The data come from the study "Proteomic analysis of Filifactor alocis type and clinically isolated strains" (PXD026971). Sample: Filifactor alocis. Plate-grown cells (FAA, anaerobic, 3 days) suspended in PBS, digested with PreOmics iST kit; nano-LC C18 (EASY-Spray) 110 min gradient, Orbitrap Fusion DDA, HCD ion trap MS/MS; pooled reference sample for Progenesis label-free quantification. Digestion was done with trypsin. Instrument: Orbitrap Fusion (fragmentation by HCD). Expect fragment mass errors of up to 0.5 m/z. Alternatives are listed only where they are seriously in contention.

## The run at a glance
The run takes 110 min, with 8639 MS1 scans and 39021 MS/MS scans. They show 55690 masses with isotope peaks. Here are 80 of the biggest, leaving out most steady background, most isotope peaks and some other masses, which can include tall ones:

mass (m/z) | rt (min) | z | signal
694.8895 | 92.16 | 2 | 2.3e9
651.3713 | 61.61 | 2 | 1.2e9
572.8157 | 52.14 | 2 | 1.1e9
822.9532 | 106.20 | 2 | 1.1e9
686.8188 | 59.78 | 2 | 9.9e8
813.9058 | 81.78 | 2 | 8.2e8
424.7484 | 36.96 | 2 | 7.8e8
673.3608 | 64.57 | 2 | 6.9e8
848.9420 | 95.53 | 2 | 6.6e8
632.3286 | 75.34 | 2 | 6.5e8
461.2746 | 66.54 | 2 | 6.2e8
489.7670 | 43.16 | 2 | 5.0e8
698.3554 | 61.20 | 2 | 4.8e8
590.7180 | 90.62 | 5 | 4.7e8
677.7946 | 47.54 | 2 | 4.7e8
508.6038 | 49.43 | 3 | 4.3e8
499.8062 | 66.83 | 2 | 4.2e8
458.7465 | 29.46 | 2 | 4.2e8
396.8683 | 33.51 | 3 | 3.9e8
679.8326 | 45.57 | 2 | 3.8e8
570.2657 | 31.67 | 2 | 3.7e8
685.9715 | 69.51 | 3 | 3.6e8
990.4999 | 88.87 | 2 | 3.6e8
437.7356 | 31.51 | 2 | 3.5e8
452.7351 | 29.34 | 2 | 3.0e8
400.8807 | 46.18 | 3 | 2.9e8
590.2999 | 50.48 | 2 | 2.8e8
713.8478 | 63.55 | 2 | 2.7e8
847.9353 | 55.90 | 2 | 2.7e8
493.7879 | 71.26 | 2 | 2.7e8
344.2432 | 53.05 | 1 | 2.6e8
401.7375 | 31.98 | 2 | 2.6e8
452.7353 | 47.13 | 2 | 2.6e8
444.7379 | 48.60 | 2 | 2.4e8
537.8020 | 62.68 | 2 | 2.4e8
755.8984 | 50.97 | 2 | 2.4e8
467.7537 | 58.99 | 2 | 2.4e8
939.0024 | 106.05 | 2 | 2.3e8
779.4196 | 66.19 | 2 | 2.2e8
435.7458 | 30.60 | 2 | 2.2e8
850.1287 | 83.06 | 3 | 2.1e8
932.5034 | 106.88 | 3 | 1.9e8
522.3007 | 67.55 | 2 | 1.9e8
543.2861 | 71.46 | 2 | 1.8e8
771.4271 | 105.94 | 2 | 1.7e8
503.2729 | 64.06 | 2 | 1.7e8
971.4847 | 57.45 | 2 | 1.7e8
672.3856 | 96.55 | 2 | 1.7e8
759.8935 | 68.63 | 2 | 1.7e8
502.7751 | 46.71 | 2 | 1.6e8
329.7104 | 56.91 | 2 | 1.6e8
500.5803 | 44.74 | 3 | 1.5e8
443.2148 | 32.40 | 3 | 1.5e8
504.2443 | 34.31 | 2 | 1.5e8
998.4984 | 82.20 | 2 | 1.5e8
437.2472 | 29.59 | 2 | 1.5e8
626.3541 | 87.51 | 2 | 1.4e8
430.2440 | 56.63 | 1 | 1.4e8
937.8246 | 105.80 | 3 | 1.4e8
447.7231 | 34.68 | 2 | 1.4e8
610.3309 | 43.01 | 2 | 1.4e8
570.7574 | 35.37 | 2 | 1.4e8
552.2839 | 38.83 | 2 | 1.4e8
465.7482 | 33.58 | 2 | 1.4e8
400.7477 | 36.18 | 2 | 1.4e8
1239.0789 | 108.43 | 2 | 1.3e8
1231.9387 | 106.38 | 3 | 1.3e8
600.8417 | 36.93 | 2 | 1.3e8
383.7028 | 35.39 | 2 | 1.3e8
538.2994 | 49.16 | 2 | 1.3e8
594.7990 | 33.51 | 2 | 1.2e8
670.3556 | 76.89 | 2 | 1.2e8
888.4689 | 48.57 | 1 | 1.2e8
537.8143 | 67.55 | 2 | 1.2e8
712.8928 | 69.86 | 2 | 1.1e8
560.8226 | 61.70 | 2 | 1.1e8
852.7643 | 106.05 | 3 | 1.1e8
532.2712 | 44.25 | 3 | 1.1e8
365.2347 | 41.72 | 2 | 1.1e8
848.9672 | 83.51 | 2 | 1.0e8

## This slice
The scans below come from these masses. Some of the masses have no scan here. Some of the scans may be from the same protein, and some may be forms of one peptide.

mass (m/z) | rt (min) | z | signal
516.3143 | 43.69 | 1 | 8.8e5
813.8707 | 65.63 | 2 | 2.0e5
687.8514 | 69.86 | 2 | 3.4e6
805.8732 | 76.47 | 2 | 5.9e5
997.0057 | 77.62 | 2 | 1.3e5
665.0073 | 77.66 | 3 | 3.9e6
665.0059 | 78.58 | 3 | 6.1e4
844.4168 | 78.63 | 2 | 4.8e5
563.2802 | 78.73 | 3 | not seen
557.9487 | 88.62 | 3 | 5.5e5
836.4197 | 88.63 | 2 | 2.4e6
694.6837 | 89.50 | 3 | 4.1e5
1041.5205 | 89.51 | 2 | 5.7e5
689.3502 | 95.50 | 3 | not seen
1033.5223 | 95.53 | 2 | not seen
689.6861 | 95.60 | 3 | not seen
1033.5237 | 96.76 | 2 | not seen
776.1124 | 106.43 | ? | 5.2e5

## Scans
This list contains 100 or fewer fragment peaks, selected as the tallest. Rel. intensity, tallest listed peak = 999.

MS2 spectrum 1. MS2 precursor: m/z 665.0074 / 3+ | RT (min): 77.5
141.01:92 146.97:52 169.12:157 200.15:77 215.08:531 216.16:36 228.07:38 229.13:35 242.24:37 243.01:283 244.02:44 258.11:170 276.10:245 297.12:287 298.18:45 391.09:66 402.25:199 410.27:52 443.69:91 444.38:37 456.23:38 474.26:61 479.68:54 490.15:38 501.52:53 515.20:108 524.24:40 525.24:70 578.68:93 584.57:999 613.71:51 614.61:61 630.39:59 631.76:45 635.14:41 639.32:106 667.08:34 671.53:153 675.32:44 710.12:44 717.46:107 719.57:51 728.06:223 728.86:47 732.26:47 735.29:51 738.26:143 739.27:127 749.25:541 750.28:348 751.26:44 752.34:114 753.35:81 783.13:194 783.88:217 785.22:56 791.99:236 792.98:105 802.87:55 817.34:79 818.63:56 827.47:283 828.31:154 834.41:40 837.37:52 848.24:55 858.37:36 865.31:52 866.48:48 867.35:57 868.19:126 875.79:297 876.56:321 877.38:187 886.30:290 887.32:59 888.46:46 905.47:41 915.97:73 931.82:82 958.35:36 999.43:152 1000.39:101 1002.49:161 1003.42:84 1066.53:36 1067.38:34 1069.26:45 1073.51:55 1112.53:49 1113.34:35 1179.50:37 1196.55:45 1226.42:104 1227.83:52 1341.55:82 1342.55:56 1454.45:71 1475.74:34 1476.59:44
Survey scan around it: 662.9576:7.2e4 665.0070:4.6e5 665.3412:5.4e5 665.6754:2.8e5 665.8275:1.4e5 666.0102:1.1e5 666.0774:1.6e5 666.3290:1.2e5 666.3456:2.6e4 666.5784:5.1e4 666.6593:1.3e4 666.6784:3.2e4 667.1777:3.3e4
Candidate: IEPAQLDNILHPNFDEK
Assignment confidence: 99%
Ion assignments:
  146.97 y1
  215.08 a2
  243.01 b2
  258.11 y2-H2O
  276.10 y2
  391.09 y3
  443.69 y7 2+
  584.57 y15 3+
  671.53 b12 2+ or y11 2+
  728.06 y12 2+ or b13 2+
  732.26 y6-NH3
  749.25 y6
  791.99 y13 2+
  827.47 y14 2+
  875.79 y15 2+
  886.30 y7
  887.32 y7 M+1
  999.43 y8
  1000.39 y8 M+1
  1112.53 y9
  1113.34 y9 M+1
  1226.42 y10
  1341.55 y11 or b12

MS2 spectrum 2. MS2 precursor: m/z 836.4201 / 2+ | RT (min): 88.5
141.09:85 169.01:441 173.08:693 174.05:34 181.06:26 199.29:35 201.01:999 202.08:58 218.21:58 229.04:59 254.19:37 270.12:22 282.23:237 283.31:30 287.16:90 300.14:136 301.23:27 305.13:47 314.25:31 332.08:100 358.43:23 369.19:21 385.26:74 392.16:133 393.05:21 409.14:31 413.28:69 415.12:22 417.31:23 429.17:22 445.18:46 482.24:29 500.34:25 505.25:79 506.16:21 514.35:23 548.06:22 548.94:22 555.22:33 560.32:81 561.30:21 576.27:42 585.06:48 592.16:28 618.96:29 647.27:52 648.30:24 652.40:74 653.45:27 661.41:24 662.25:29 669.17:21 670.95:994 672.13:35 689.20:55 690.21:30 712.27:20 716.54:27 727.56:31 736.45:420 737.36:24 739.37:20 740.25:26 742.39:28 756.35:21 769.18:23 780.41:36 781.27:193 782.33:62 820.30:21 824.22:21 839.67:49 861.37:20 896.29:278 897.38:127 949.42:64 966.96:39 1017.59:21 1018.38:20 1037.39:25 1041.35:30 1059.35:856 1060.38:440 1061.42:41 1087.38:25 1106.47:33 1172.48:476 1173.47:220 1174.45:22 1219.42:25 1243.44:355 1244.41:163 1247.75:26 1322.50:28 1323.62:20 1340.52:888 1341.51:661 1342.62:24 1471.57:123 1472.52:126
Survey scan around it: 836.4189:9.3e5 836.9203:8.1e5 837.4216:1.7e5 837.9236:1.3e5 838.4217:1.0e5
Candidate: TVMPAIYDEFISSAK
Assignment confidence: 99%
Ion assignments:
  173.08 a2
  201.01 b2
  287.16 y3-H2O
  305.13 y3
  332.08 b3
  392.16 y4
  393.05 y4 M+1
  429.17 b4
  482.24 b5-H2O
  505.25 y5
  506.16 y5 M+1
  670.95 y12 2+
  736.45 y13 2+
  781.27 y7
  782.33 y7 M+1
  896.29 y8
  897.38 y8 M+1
  1041.35 y9-H2O
  1059.35 y9
  1060.38 y9 M+1
  1172.48 y10
  1173.47 y10 M+1
  1243.44 y11
  1244.41 y11 M+1
  1322.50 y12-H2O
  1340.52 y12
  1341.51 y12 M+1
  1471.57 y13
  1472.52 y13 M+1

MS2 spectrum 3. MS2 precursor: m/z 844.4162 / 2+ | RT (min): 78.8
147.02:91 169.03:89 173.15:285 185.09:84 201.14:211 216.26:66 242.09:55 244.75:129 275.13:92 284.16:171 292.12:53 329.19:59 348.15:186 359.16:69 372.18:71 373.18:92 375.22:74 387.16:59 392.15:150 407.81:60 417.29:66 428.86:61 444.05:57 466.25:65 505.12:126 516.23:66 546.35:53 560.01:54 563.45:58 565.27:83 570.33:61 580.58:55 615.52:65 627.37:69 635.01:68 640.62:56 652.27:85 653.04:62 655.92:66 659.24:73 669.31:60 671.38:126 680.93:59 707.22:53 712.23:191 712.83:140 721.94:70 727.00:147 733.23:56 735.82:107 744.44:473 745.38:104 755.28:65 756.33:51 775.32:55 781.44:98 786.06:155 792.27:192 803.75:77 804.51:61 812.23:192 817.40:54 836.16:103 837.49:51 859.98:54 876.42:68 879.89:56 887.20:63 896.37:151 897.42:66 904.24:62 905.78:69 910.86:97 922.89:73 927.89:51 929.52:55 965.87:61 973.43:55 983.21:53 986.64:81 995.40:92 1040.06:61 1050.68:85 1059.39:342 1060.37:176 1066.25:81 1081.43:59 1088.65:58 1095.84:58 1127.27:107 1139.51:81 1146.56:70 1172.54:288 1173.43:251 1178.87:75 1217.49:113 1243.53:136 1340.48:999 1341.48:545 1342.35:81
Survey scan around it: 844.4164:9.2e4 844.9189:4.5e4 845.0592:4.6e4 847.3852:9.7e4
Relative to scan 2, the neutral mass is about 15.99 Da heavier. The peaks in common include scan 2's y4, y5, y7, y8, y9, y10, y11 and y12. Moved by the same mass, divided by the ion's charge: scan 2's b3 to 348.15, y13 2+ to 744.44.
Candidate: TVM[+15.9949]PAIYDEFISSAK
Assignment confidence: 99%
Ion assignments:
  147.02 y1
  173.15 a2
  201.14 b2
  348.15 b3
  392.15 y4
  505.12 y5
  516.23 b5
  652.27 y6
  744.44 y13 2+
  781.44 y7
  792.27 b7
  896.37 y8
  897.42 y8 M+1
  1059.39 y9
  1060.37 y9 M+1
  1172.54 y10
  1173.43 y10 M+1
  1243.53 y11
  1340.48 y12
  1341.48 y12 M+1

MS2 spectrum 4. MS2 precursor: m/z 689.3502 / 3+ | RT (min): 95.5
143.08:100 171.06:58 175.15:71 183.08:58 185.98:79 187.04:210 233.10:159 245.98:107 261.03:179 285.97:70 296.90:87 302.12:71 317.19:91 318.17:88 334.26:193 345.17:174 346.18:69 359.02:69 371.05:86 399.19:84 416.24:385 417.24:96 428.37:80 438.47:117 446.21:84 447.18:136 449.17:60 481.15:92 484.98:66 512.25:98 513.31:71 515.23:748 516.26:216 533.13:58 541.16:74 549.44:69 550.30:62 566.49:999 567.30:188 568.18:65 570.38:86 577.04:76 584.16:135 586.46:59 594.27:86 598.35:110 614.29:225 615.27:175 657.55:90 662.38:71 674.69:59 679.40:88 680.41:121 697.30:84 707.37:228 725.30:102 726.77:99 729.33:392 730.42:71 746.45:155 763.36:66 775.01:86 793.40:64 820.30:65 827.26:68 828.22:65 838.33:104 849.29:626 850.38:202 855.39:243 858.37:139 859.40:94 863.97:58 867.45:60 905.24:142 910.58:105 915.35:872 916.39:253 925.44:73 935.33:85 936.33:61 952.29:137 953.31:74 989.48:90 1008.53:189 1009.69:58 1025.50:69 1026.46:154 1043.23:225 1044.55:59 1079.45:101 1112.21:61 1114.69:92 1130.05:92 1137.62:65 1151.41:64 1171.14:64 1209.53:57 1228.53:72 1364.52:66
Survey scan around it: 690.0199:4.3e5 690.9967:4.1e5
Candidate: IFGEFLMNAQGEDVVAGIR
Assignment confidence: 99%
Ion assignments:
  175.15 y1
  233.10 a2
  261.03 b2
  345.17 y3
  399.19 y4-NH3
  416.24 y4
  417.24 y4 M+1
  447.18 b4
  449.17 y9-H2O 2+
  512.25 b9 2+
  515.23 y5
  516.26 y5 M+1
  594.27 b5
  614.29 y6
  680.41 y13 2+
  707.37 b6
  726.77 b13 2+
  729.33 y7
  730.42 y7 M+1
  820.30 b7-H2O
  838.33 b7
  858.37 y8
  859.40 y8 M+1
  915.35 y9
  916.39 y9 M+1
  935.33 b8-NH3
  936.33 b8-NH3 M+1
  952.29 b8
  953.31 b8 M+1
  1026.46 y10-NH3
  1151.41 b10
  1228.53 y12

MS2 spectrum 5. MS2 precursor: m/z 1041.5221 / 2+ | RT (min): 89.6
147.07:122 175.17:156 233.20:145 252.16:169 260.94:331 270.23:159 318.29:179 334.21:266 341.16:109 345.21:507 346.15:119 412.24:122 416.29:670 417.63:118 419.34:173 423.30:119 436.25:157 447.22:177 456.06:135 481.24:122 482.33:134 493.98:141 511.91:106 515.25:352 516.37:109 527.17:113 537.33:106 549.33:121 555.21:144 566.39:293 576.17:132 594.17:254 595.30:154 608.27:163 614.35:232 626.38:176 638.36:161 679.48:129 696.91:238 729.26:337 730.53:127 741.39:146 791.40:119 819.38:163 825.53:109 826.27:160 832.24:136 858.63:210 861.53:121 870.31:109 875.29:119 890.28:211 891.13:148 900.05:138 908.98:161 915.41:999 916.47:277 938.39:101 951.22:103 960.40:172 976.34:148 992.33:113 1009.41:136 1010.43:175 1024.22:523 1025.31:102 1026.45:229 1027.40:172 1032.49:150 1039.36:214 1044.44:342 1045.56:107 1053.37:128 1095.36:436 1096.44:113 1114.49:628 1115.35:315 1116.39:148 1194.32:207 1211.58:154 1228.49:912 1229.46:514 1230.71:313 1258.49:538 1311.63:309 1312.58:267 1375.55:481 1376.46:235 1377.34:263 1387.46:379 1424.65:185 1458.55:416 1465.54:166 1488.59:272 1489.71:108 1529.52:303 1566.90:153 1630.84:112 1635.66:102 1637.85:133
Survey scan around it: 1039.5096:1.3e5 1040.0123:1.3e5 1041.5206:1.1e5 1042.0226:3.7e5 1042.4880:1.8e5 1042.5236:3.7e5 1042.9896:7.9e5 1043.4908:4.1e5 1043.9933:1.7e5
Against scan 4, this peptide measures about 16.00 Da heavier. Shared peaks include scan 4's y1, y3, y4, y5, y6, y7, y9 and y12.
Candidate: IFGEFLM[+15.9949]NAQGEDVVAGIR
Assignment confidence: 99%
Ion assignments:
  175.17 y1
  233.20 a2
  260.94 b2
  318.29 b3
  345.21 y3
  416.29 y4
  447.22 b4
  515.25 y5
  516.37 y5 M+1
  576.17 b5-H2O
  594.17 b5
  614.35 y6
  729.26 y7
  826.27 a7
  915.41 y9
  916.47 y9 M+1
  951.22 b8-NH3
  1026.45 y10-NH3
  1027.40 y10-NH3 M+1
  1032.49 parent-H2O 2+
  1039.36 b9
  1114.49 y11
  1115.35 y11 M+1
  1228.49 y12
  1229.46 y12 M+1
  1375.55 y13
  1376.46 y13 M+1
  1488.59 y14
  1489.71 y14 M+1
  1635.66 y15

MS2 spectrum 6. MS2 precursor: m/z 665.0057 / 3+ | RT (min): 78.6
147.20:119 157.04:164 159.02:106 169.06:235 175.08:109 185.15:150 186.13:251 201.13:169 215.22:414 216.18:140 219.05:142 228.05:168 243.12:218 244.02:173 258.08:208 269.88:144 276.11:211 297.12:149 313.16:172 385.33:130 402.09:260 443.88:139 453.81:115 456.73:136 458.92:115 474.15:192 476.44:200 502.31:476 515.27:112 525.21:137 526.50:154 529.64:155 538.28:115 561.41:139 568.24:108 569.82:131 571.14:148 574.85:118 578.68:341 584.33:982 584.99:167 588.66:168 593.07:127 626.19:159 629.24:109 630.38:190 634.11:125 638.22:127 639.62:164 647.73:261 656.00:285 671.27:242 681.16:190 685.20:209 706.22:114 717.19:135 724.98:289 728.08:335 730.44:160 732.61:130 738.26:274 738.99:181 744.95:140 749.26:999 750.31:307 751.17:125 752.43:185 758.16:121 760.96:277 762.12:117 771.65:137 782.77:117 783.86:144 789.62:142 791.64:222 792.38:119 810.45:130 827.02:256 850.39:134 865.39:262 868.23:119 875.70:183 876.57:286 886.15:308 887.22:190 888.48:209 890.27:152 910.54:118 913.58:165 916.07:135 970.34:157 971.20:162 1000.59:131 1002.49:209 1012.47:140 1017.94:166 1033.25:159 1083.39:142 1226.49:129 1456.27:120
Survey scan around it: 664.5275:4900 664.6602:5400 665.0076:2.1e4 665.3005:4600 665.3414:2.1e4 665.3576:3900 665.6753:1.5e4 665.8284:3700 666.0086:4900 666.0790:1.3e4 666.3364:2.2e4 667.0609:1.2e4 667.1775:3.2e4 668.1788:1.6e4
Same precursor as scan 1. The peaks in common include that scan's b2, y1, y2, y6, y7, y7 2+, y10 and y15 3+.
Candidate: IEPAQLDNILHPNFDEK
Assignment confidence: 99%
Ion assignments:
  147.20 y1
  215.22 a2
  243.12 b2
  258.08 y2-H2O
  276.11 y2
  443.88 y7 2+
  538.28 y4
  584.33 y15 3+
  671.27 y11 2+ or b12 2+
  728.08 y12 2+
  749.26 y6
  750.31 y6 M+1
  886.15 y7
  887.22 y7 M+1
  1226.49 y10

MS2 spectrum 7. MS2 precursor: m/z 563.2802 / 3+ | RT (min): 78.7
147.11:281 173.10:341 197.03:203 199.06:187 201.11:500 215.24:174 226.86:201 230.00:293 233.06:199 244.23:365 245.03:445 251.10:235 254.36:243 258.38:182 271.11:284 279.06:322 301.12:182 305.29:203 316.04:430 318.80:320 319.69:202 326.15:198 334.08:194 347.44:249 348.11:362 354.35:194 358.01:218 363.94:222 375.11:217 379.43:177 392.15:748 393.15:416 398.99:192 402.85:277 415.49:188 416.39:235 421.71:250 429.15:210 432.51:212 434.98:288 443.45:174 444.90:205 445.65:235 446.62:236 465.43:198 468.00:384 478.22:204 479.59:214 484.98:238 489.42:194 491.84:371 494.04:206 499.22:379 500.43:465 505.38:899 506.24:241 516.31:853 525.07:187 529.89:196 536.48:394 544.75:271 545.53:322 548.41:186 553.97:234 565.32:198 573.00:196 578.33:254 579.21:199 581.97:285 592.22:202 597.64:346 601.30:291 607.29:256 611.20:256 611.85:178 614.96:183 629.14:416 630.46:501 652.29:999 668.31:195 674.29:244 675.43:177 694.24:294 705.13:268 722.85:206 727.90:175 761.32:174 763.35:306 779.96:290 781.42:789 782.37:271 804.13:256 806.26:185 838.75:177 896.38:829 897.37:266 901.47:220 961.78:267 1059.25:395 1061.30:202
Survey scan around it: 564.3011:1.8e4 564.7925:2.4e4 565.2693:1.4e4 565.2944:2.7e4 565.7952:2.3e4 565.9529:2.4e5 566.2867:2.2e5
The same neutral mass as scan 3, at another charge and at about the same time. Shared peaks include that scan's b3, b5, y1, y4, y5, y6, y7 and y8.
Candidate: TVM[+15.9949]PAIYDEFISSAK
Assignment confidence: 99%
Ion assignments:
  147.11 y1
  173.10 a2
  201.11 b2
  348.11 b3
  375.11 y4-NH3
  392.15 y4
  505.38 y5
  506.24 y5 M+1
  516.31 b5
  592.22 b10 2+
  601.30 a6
  629.14 b6
  652.29 y6
  781.42 y7
  782.37 y7 M+1
  896.38 y8
  897.37 y8 M+1

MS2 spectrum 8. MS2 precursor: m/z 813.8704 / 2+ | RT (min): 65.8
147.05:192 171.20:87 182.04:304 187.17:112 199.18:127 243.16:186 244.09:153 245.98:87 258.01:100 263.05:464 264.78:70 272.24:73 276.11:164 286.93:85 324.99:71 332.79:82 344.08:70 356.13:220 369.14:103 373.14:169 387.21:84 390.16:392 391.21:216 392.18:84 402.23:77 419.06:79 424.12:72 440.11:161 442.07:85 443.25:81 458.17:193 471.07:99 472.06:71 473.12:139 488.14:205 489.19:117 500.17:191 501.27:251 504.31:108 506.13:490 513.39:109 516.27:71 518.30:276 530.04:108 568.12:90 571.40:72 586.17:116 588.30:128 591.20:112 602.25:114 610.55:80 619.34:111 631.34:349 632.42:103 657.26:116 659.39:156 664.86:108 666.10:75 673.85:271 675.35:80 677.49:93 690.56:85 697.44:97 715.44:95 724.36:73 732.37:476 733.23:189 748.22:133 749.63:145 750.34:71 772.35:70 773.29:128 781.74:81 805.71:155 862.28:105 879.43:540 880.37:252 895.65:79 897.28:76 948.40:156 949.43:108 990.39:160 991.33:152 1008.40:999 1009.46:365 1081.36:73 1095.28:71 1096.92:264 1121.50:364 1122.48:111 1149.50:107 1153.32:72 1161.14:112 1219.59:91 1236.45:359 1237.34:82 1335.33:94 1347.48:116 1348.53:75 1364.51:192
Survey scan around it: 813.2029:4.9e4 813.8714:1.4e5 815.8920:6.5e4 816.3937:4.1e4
Candidate: DM[+15.9949]QDIEFTIQNEK
Assignment confidence: 99%
Ion assignments:
  147.05 y1
  263.05 b2
  276.11 y2
  373.14 b3-H2O or y3-NH3
  390.16 y3
  488.14 b4-H2O
  506.13 b4
  518.30 y4
  591.20 a5
  602.25 b5-NH3
  631.34 y5
  632.42 y5 M+1
  732.37 y6
  733.23 y6 M+1
  748.22 b6
  879.43 y7
  880.37 y7 M+1
  1008.40 y8
  1009.46 y8 M+1
  1121.50 y9
  1122.48 y9 M+1
  1219.59 y10-NH3 or b10-H2O
  1236.45 y10
  1237.34 y10 M+1
  1364.51 y11

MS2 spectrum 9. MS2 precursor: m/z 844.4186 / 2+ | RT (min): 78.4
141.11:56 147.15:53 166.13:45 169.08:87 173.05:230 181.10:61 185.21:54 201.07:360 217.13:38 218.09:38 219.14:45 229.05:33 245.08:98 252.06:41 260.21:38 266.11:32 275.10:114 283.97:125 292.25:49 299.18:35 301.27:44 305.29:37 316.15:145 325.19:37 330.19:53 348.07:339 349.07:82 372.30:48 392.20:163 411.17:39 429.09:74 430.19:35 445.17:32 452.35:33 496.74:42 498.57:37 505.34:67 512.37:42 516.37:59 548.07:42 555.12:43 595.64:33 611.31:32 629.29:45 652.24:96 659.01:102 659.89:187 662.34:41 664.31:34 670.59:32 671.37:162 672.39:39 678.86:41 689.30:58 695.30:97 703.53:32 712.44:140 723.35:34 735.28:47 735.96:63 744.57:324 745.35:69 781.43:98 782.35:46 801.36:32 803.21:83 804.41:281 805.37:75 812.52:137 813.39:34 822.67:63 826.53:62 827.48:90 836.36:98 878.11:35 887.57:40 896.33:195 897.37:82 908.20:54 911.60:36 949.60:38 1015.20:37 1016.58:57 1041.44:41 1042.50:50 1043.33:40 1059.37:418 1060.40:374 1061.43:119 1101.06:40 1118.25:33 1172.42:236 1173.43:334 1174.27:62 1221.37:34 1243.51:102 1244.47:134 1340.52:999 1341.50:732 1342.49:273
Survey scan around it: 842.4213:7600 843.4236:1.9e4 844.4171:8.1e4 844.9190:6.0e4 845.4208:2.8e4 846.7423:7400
Same neutral mass as scan 7, at another charge and at about the same time. Recurring here: scan 7's b3, b6, y1, y4, y5, y6, y7 and y8.
Candidate: TVM[+15.9949]PAIYDEFISSAK
Assignment confidence: 99%
Ion assignments:
  147.15 y1
  173.05 a2
  201.07 b2
  218.09 y2
  330.19 b3-H2O
  348.07 b3
  392.20 y4
  445.17 b4
  505.34 y5
  611.31 b6-H2O
  629.29 b6
  652.24 y6
  744.57 y13 2+
  781.43 y7
  782.35 y7 M+1
  896.33 y8
  897.37 y8 M+1
  1041.44 y9-H2O
  1059.37 y9
  1172.42 y10
  1243.51 y11
  1340.52 y12
  1341.50 y12 M+1

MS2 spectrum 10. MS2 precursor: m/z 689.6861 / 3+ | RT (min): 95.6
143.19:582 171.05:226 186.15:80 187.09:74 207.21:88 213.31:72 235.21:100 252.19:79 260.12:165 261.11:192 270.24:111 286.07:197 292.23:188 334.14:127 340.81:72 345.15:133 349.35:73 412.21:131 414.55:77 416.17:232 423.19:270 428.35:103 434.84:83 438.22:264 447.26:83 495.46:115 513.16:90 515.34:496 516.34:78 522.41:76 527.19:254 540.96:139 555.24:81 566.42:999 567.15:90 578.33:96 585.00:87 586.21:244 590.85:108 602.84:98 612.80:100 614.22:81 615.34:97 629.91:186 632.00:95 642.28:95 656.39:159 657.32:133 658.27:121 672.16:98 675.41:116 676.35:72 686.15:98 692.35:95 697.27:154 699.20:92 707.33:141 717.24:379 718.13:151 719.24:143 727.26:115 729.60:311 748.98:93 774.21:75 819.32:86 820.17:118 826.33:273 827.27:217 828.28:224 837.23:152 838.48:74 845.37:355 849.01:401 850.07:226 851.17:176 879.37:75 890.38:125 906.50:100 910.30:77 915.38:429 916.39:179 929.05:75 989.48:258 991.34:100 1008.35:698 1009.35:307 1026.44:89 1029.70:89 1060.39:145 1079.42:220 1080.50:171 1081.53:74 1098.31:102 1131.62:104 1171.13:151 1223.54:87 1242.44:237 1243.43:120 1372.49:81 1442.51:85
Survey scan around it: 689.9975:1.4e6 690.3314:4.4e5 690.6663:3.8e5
Candidate: IFGEFLMNAQGEDVVAGIR at M+1
Assignment confidence: 90%
Ion assignments:
  261.11 b2
  270.24 y2-H2O
  345.15 y3
  416.17 y4
  447.26 b4
  515.34 y5
  516.34 y5 M+1
  522.41 y10 2+
  614.22 y6
  707.33 b6
  729.60 y7
  838.48 b7
  915.38 y9
  916.39 y9 M+1

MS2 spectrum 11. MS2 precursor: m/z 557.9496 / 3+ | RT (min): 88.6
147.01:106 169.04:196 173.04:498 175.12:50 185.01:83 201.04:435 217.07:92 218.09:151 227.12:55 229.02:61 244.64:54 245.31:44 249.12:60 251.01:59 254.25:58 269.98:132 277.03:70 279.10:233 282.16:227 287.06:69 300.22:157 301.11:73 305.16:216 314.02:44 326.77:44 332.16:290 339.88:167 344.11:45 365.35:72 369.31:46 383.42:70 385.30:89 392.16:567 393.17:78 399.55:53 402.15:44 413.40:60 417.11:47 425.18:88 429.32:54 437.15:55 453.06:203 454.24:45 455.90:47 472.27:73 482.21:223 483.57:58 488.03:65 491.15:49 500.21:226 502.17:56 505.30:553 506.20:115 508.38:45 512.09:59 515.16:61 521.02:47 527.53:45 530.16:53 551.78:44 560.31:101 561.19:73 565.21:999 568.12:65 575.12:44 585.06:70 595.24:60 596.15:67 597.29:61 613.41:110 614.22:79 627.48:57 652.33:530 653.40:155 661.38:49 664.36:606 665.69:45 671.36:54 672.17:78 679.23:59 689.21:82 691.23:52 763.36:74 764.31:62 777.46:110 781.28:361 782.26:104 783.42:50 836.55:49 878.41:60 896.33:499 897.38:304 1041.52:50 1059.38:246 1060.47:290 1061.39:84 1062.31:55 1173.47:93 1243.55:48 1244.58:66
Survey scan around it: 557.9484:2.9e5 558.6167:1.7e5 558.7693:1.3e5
The same neutral mass as scan 2, in a different charge state and at about the same time. Shared peaks include scan 2's b4, y3, y4, y5, y7, y8, y9 and y11.
Candidate: TVMPAIYDEFISSAK
Assignment confidence: 99%
Ion assignments:
  147.01 y1
  173.04 a2
  201.04 b2
  218.09 y2
  305.16 y3
  332.16 b3
  392.16 y4
  393.17 y4 M+1
  429.32 b4
  482.21 b5-H2O
  500.21 b5
  505.30 y5
  506.20 y5 M+1
  530.16 y9 2+
  595.24 b6-H2O
  613.41 b6 or y11-H2O 2+
  652.33 y6
  653.40 y6 M+1
  781.28 y7
  782.26 y7 M+1
  878.41 y8-H2O
  896.33 y8
  897.38 y8 M+1
  1059.38 y9
  1243.55 y11

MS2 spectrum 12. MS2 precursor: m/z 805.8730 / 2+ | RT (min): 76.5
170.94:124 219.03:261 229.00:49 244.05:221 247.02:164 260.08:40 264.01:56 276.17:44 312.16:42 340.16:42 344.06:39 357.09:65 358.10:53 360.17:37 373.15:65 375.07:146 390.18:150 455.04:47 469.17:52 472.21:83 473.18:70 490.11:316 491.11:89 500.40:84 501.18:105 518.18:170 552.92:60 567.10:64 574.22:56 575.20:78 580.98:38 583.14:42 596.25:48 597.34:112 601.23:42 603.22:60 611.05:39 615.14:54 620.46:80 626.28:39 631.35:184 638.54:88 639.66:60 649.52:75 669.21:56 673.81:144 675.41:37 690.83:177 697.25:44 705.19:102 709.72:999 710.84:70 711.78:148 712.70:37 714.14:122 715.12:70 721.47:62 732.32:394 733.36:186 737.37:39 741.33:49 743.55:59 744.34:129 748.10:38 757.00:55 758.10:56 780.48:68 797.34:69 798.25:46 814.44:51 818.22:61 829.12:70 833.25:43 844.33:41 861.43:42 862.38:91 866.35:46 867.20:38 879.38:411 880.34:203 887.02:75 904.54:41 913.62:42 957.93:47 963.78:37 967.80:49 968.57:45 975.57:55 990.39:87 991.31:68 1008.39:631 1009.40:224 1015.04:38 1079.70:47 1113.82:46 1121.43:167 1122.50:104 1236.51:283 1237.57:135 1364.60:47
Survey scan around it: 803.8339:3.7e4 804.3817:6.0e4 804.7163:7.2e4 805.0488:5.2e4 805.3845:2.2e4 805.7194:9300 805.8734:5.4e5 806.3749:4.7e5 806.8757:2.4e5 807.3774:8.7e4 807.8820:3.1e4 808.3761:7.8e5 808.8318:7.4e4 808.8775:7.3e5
Against scan 8, this peptide measures about 15.99 Da lighter. The peaks in common include that scan's y4, y5, y6, y7, y8, y9, y10 and y11. Moved by the same mass: that scan's b2 to 247.02, b4 to 490.11.
Candidate: DMQDIEFTIQNEK
Assignment confidence: 99%
Ion assignments:
  219.03 a2
  229.00 b2-H2O
  247.02 b2
  276.17 y2
  357.09 b3-H2O
  373.15 y3-NH3
  375.07 b3
  390.18 y3
  472.21 b4-H2O
  490.11 b4
  491.11 b4 M+1
  501.18 y4-NH3
  518.18 y4
  575.20 a5
  603.22 b5
  631.35 y5
  673.81 y11-H2O 2+
  714.14 b6-H2O
  732.32 y6
  733.36 y6 M+1
  862.38 y7-NH3
  879.38 y7
  880.34 y7 M+1
  990.39 y8-H2O
  991.31 y8-H2O M+1
  1008.39 y8
  1009.40 y8 M+1
  1121.43 y9
  1122.50 y9 M+1
  1236.51 y10
  1237.57 y10 M+1
  1364.60 y11

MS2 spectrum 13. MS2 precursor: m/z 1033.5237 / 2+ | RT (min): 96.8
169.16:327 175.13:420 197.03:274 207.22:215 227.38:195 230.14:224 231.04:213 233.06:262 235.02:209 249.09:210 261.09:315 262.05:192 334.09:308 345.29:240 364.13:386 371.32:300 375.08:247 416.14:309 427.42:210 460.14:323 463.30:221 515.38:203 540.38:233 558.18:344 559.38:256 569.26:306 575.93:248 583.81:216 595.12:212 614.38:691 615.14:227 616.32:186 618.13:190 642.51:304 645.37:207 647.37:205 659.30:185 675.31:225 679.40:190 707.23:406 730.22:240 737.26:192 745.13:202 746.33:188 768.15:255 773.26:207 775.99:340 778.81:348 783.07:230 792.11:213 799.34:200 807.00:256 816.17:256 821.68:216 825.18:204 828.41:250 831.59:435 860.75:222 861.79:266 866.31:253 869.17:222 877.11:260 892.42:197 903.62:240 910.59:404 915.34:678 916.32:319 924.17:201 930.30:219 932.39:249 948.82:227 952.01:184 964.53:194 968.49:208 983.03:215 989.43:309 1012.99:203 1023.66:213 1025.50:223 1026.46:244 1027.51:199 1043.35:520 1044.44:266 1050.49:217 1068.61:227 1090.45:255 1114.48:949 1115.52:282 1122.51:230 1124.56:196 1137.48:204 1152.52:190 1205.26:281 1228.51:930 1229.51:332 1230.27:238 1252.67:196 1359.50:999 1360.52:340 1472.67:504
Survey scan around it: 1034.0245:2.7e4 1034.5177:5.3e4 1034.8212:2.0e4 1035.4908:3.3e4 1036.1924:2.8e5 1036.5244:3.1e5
The same neutral mass as scan 4, at another charge. Recurring here: that scan's b2, b6, y1, y4, y6, y9 and y12.
Candidate: IFGEFLMNAQGEDVVAGIR
Assignment confidence: 99%
Ion assignments:
  175.13 y1
  233.06 a2
  261.09 b2
  416.14 y4
  558.18 y11 2+
  614.38 y6
  707.23 b6
  915.34 y9
  916.32 y9 M+1
  1026.46 y10-NH3
  1027.51 y10-NH3 M+1
  1043.35 y10
  1044.44 y10 M+1
  1114.48 y11
  1115.52 y11 M+1
  1228.51 y12
  1229.51 y12 M+1
  1359.50 y13
  1360.52 y13 M+1
  1472.67 y14

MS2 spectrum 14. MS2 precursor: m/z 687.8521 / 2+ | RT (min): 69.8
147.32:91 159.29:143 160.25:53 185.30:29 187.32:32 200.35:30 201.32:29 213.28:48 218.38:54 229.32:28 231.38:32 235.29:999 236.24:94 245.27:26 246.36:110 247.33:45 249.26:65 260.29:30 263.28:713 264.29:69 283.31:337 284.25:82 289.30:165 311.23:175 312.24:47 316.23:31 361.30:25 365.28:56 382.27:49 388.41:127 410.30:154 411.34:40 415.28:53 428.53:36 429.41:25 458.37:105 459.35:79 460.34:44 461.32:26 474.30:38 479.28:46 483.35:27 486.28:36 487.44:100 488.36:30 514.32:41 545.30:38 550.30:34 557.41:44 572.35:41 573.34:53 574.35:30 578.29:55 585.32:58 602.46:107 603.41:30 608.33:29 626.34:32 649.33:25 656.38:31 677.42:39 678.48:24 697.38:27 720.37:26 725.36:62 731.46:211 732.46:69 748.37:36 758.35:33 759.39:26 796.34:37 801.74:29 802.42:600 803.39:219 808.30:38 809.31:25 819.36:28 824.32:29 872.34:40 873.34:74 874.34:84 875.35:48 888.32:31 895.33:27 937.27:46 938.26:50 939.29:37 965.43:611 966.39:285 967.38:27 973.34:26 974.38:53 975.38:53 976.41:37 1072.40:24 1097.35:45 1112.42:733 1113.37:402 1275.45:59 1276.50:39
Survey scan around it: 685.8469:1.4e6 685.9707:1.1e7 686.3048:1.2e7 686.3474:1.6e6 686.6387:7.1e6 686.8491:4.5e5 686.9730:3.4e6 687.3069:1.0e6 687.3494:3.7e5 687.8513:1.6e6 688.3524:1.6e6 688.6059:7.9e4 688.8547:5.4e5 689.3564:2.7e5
Candidate: VYFYAEDVVAAK
Assignment confidence: 99%
Ion assignments:
  147.32 y1
  218.38 y2
  235.29 a2
  245.27 b2-H2O
  263.28 b2
  289.30 y3
  382.27 a3
  388.41 y4
  410.30 b3
  411.34 b3 M+1
  487.44 y5
  488.36 y5 M+1
  545.30 a4
  573.34 b4
  602.46 y6
  603.41 y6 M+1
  626.34 b5-H2O
  731.46 y7
  732.46 y7 M+1
  802.42 y8
  803.39 y8 M+1
  965.43 y9
  966.39 y9 M+1

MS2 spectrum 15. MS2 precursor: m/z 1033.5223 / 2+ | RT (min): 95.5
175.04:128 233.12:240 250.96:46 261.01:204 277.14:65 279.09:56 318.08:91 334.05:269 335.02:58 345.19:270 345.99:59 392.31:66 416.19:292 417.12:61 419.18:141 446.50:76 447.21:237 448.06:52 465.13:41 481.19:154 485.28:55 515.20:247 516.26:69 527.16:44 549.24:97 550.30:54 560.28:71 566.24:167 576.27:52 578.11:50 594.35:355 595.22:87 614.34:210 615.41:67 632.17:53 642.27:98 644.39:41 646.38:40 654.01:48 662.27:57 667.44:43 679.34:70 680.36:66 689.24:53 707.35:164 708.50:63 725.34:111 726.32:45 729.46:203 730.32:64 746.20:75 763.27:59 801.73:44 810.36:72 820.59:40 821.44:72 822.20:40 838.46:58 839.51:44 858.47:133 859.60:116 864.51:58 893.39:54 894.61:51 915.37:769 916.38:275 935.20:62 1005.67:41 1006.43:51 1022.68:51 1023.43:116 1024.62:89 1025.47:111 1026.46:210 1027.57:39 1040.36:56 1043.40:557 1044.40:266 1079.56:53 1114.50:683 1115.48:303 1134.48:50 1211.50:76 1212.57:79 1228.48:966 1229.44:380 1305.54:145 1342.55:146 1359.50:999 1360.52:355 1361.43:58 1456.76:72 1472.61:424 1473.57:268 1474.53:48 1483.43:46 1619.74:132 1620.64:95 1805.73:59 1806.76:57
Same neutral mass as scan 4, in a different charge state and at about the same time. Shared peaks include that scan's y3, y4, y5, y6, y7, y8, y9 and y12.
Candidate: IFGEFLMNAQGEDVVAGIR
Assignment confidence: 99%
Ion assignments:
  175.04 y1
  233.12 a2
  261.01 b2
  318.08 b3
  345.19 y3
  416.19 y4
  417.12 y4 M+1
  419.18 a4
  447.21 b4
  448.06 b4 M+1
  515.20 y5
  516.26 y5 M+1
  566.24 a5
  576.27 b5-H2O
  594.35 b5
  595.22 b5 M+1
  614.34 y6
  615.41 y6 M+1
  679.34 a6
  689.24 b6-H2O
  707.35 b6
  708.50 b6 M+1
  729.46 y7
  730.32 y7 M+1
  838.46 b7
  858.47 y8
  915.37 y9
  916.38 y9 M+1
  1006.43 b9-NH3
  1023.43 b9
  1026.46 y10-NH3
  1027.57 y10-NH3 M+1
  1043.40 y10
  1044.40 y10 M+1
  1114.50 y11
  1115.48 y11 M+1
  1134.48 b10-NH3
  1211.50 y12-NH3
  1228.48 y12
  1229.44 y12 M+1
  1342.55 y13-NH3
  1359.50 y13
  1360.52 y13 M+1
  1472.61 y14
  1473.57 y14 M+1
  1619.74 y15
  1620.64 y15 M+1
  1805.73 y17
  1806.76 y17 M+1

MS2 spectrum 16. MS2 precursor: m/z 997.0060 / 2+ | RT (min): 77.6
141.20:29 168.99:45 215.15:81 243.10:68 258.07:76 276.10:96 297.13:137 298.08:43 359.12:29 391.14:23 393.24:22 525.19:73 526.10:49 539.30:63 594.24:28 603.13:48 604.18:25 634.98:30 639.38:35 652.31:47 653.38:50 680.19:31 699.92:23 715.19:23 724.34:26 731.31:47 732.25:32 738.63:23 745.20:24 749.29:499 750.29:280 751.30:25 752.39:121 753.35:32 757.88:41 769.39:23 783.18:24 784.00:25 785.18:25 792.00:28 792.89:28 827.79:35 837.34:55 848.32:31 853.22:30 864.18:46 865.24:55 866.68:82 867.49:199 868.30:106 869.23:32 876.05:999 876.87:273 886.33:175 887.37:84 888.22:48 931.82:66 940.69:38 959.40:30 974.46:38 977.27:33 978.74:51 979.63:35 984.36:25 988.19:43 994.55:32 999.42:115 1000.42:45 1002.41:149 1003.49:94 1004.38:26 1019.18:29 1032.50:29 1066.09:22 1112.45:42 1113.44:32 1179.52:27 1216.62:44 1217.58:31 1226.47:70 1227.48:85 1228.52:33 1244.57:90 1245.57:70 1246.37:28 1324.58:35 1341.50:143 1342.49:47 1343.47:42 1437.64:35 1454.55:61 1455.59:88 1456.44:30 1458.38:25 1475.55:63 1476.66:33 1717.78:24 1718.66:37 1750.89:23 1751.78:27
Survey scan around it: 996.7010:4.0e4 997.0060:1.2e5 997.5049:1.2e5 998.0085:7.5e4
The same neutral mass as scan 6, in a different charge state. The peaks in common include that scan's b2, y2, y6 and y7.
Candidate: IEPAQLDNILHPNFDEK
Assignment confidence: 99%
Ion assignments:
  215.15 a2
  243.10 b2
  258.07 y2-H2O
  276.10 y2
  391.14 y3
  393.24 b4-H2O
  539.30 b5
  731.31 y6-H2O
  749.29 y6
  876.05 y15 2+
  886.33 y7
  887.37 y7 M+1
  994.55 b9
  999.42 y8
  1000.42 y8 M+1
  1112.45 y9
  1113.44 y9 M+1
  1216.62 a11
  1227.48 b11-NH3
  1228.52 b11-NH3 M+1
  1244.57 b11
  1245.57 b11 M+1
  1341.50 y11
  1342.49 y11 M+1
  1455.59 b13
  1456.44 b13 M+1
  1717.78 b15
  1750.89 y15
  1751.78 y15 M+1

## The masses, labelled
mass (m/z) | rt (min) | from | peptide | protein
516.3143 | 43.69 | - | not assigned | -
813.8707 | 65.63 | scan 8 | DM[+15.9949]QDIEFTIQNEK | ppdK
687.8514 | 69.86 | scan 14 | VYFYAEDVVAAK | ppdK
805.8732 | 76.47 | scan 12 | DMQDIEFTIQNEK | ppdK
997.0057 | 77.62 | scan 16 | IEPAQLDNILHPNFDEK | ppdK
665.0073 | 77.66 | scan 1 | IEPAQLDNILHPNFDEK | ppdK
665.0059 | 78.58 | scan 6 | IEPAQLDNILHPNFDEK | ppdK
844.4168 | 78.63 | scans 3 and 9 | TVM[+15.9949]PAIYDEFISSAK | ppdK
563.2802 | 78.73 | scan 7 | TVM[+15.9949]PAIYDEFISSAK | ppdK
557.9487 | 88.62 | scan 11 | TVMPAIYDEFISSAK | ppdK
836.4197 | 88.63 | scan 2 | TVMPAIYDEFISSAK | ppdK
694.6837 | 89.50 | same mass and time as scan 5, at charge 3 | IFGEFLM[+15.9949]NAQGEDVVAGIR | ppdK
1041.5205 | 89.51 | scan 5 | IFGEFLM[+15.9949]NAQGEDVVAGIR | ppdK
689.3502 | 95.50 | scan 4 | IFGEFLMNAQGEDVVAGIR | ppdK
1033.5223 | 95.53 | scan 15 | IFGEFLMNAQGEDVVAGIR | ppdK
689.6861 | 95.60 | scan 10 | IFGEFLMNAQGEDVVAGIR at M+1 | ppdK
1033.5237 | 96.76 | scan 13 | IFGEFLMNAQGEDVVAGIR | ppdK
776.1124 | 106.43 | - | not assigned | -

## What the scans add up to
- Scans 1, 2, 3, 4, 5, 6, 7, 8, 9, 10, 11, 12, 13, 14, 15 and 16: 5 peptides of Pyruvate, phosphate dikinase (ppdK, D6GPQ7). These scans cover residues 267-285, 295-309, 317-329, 367-383 and 406-417 of its 873 residues.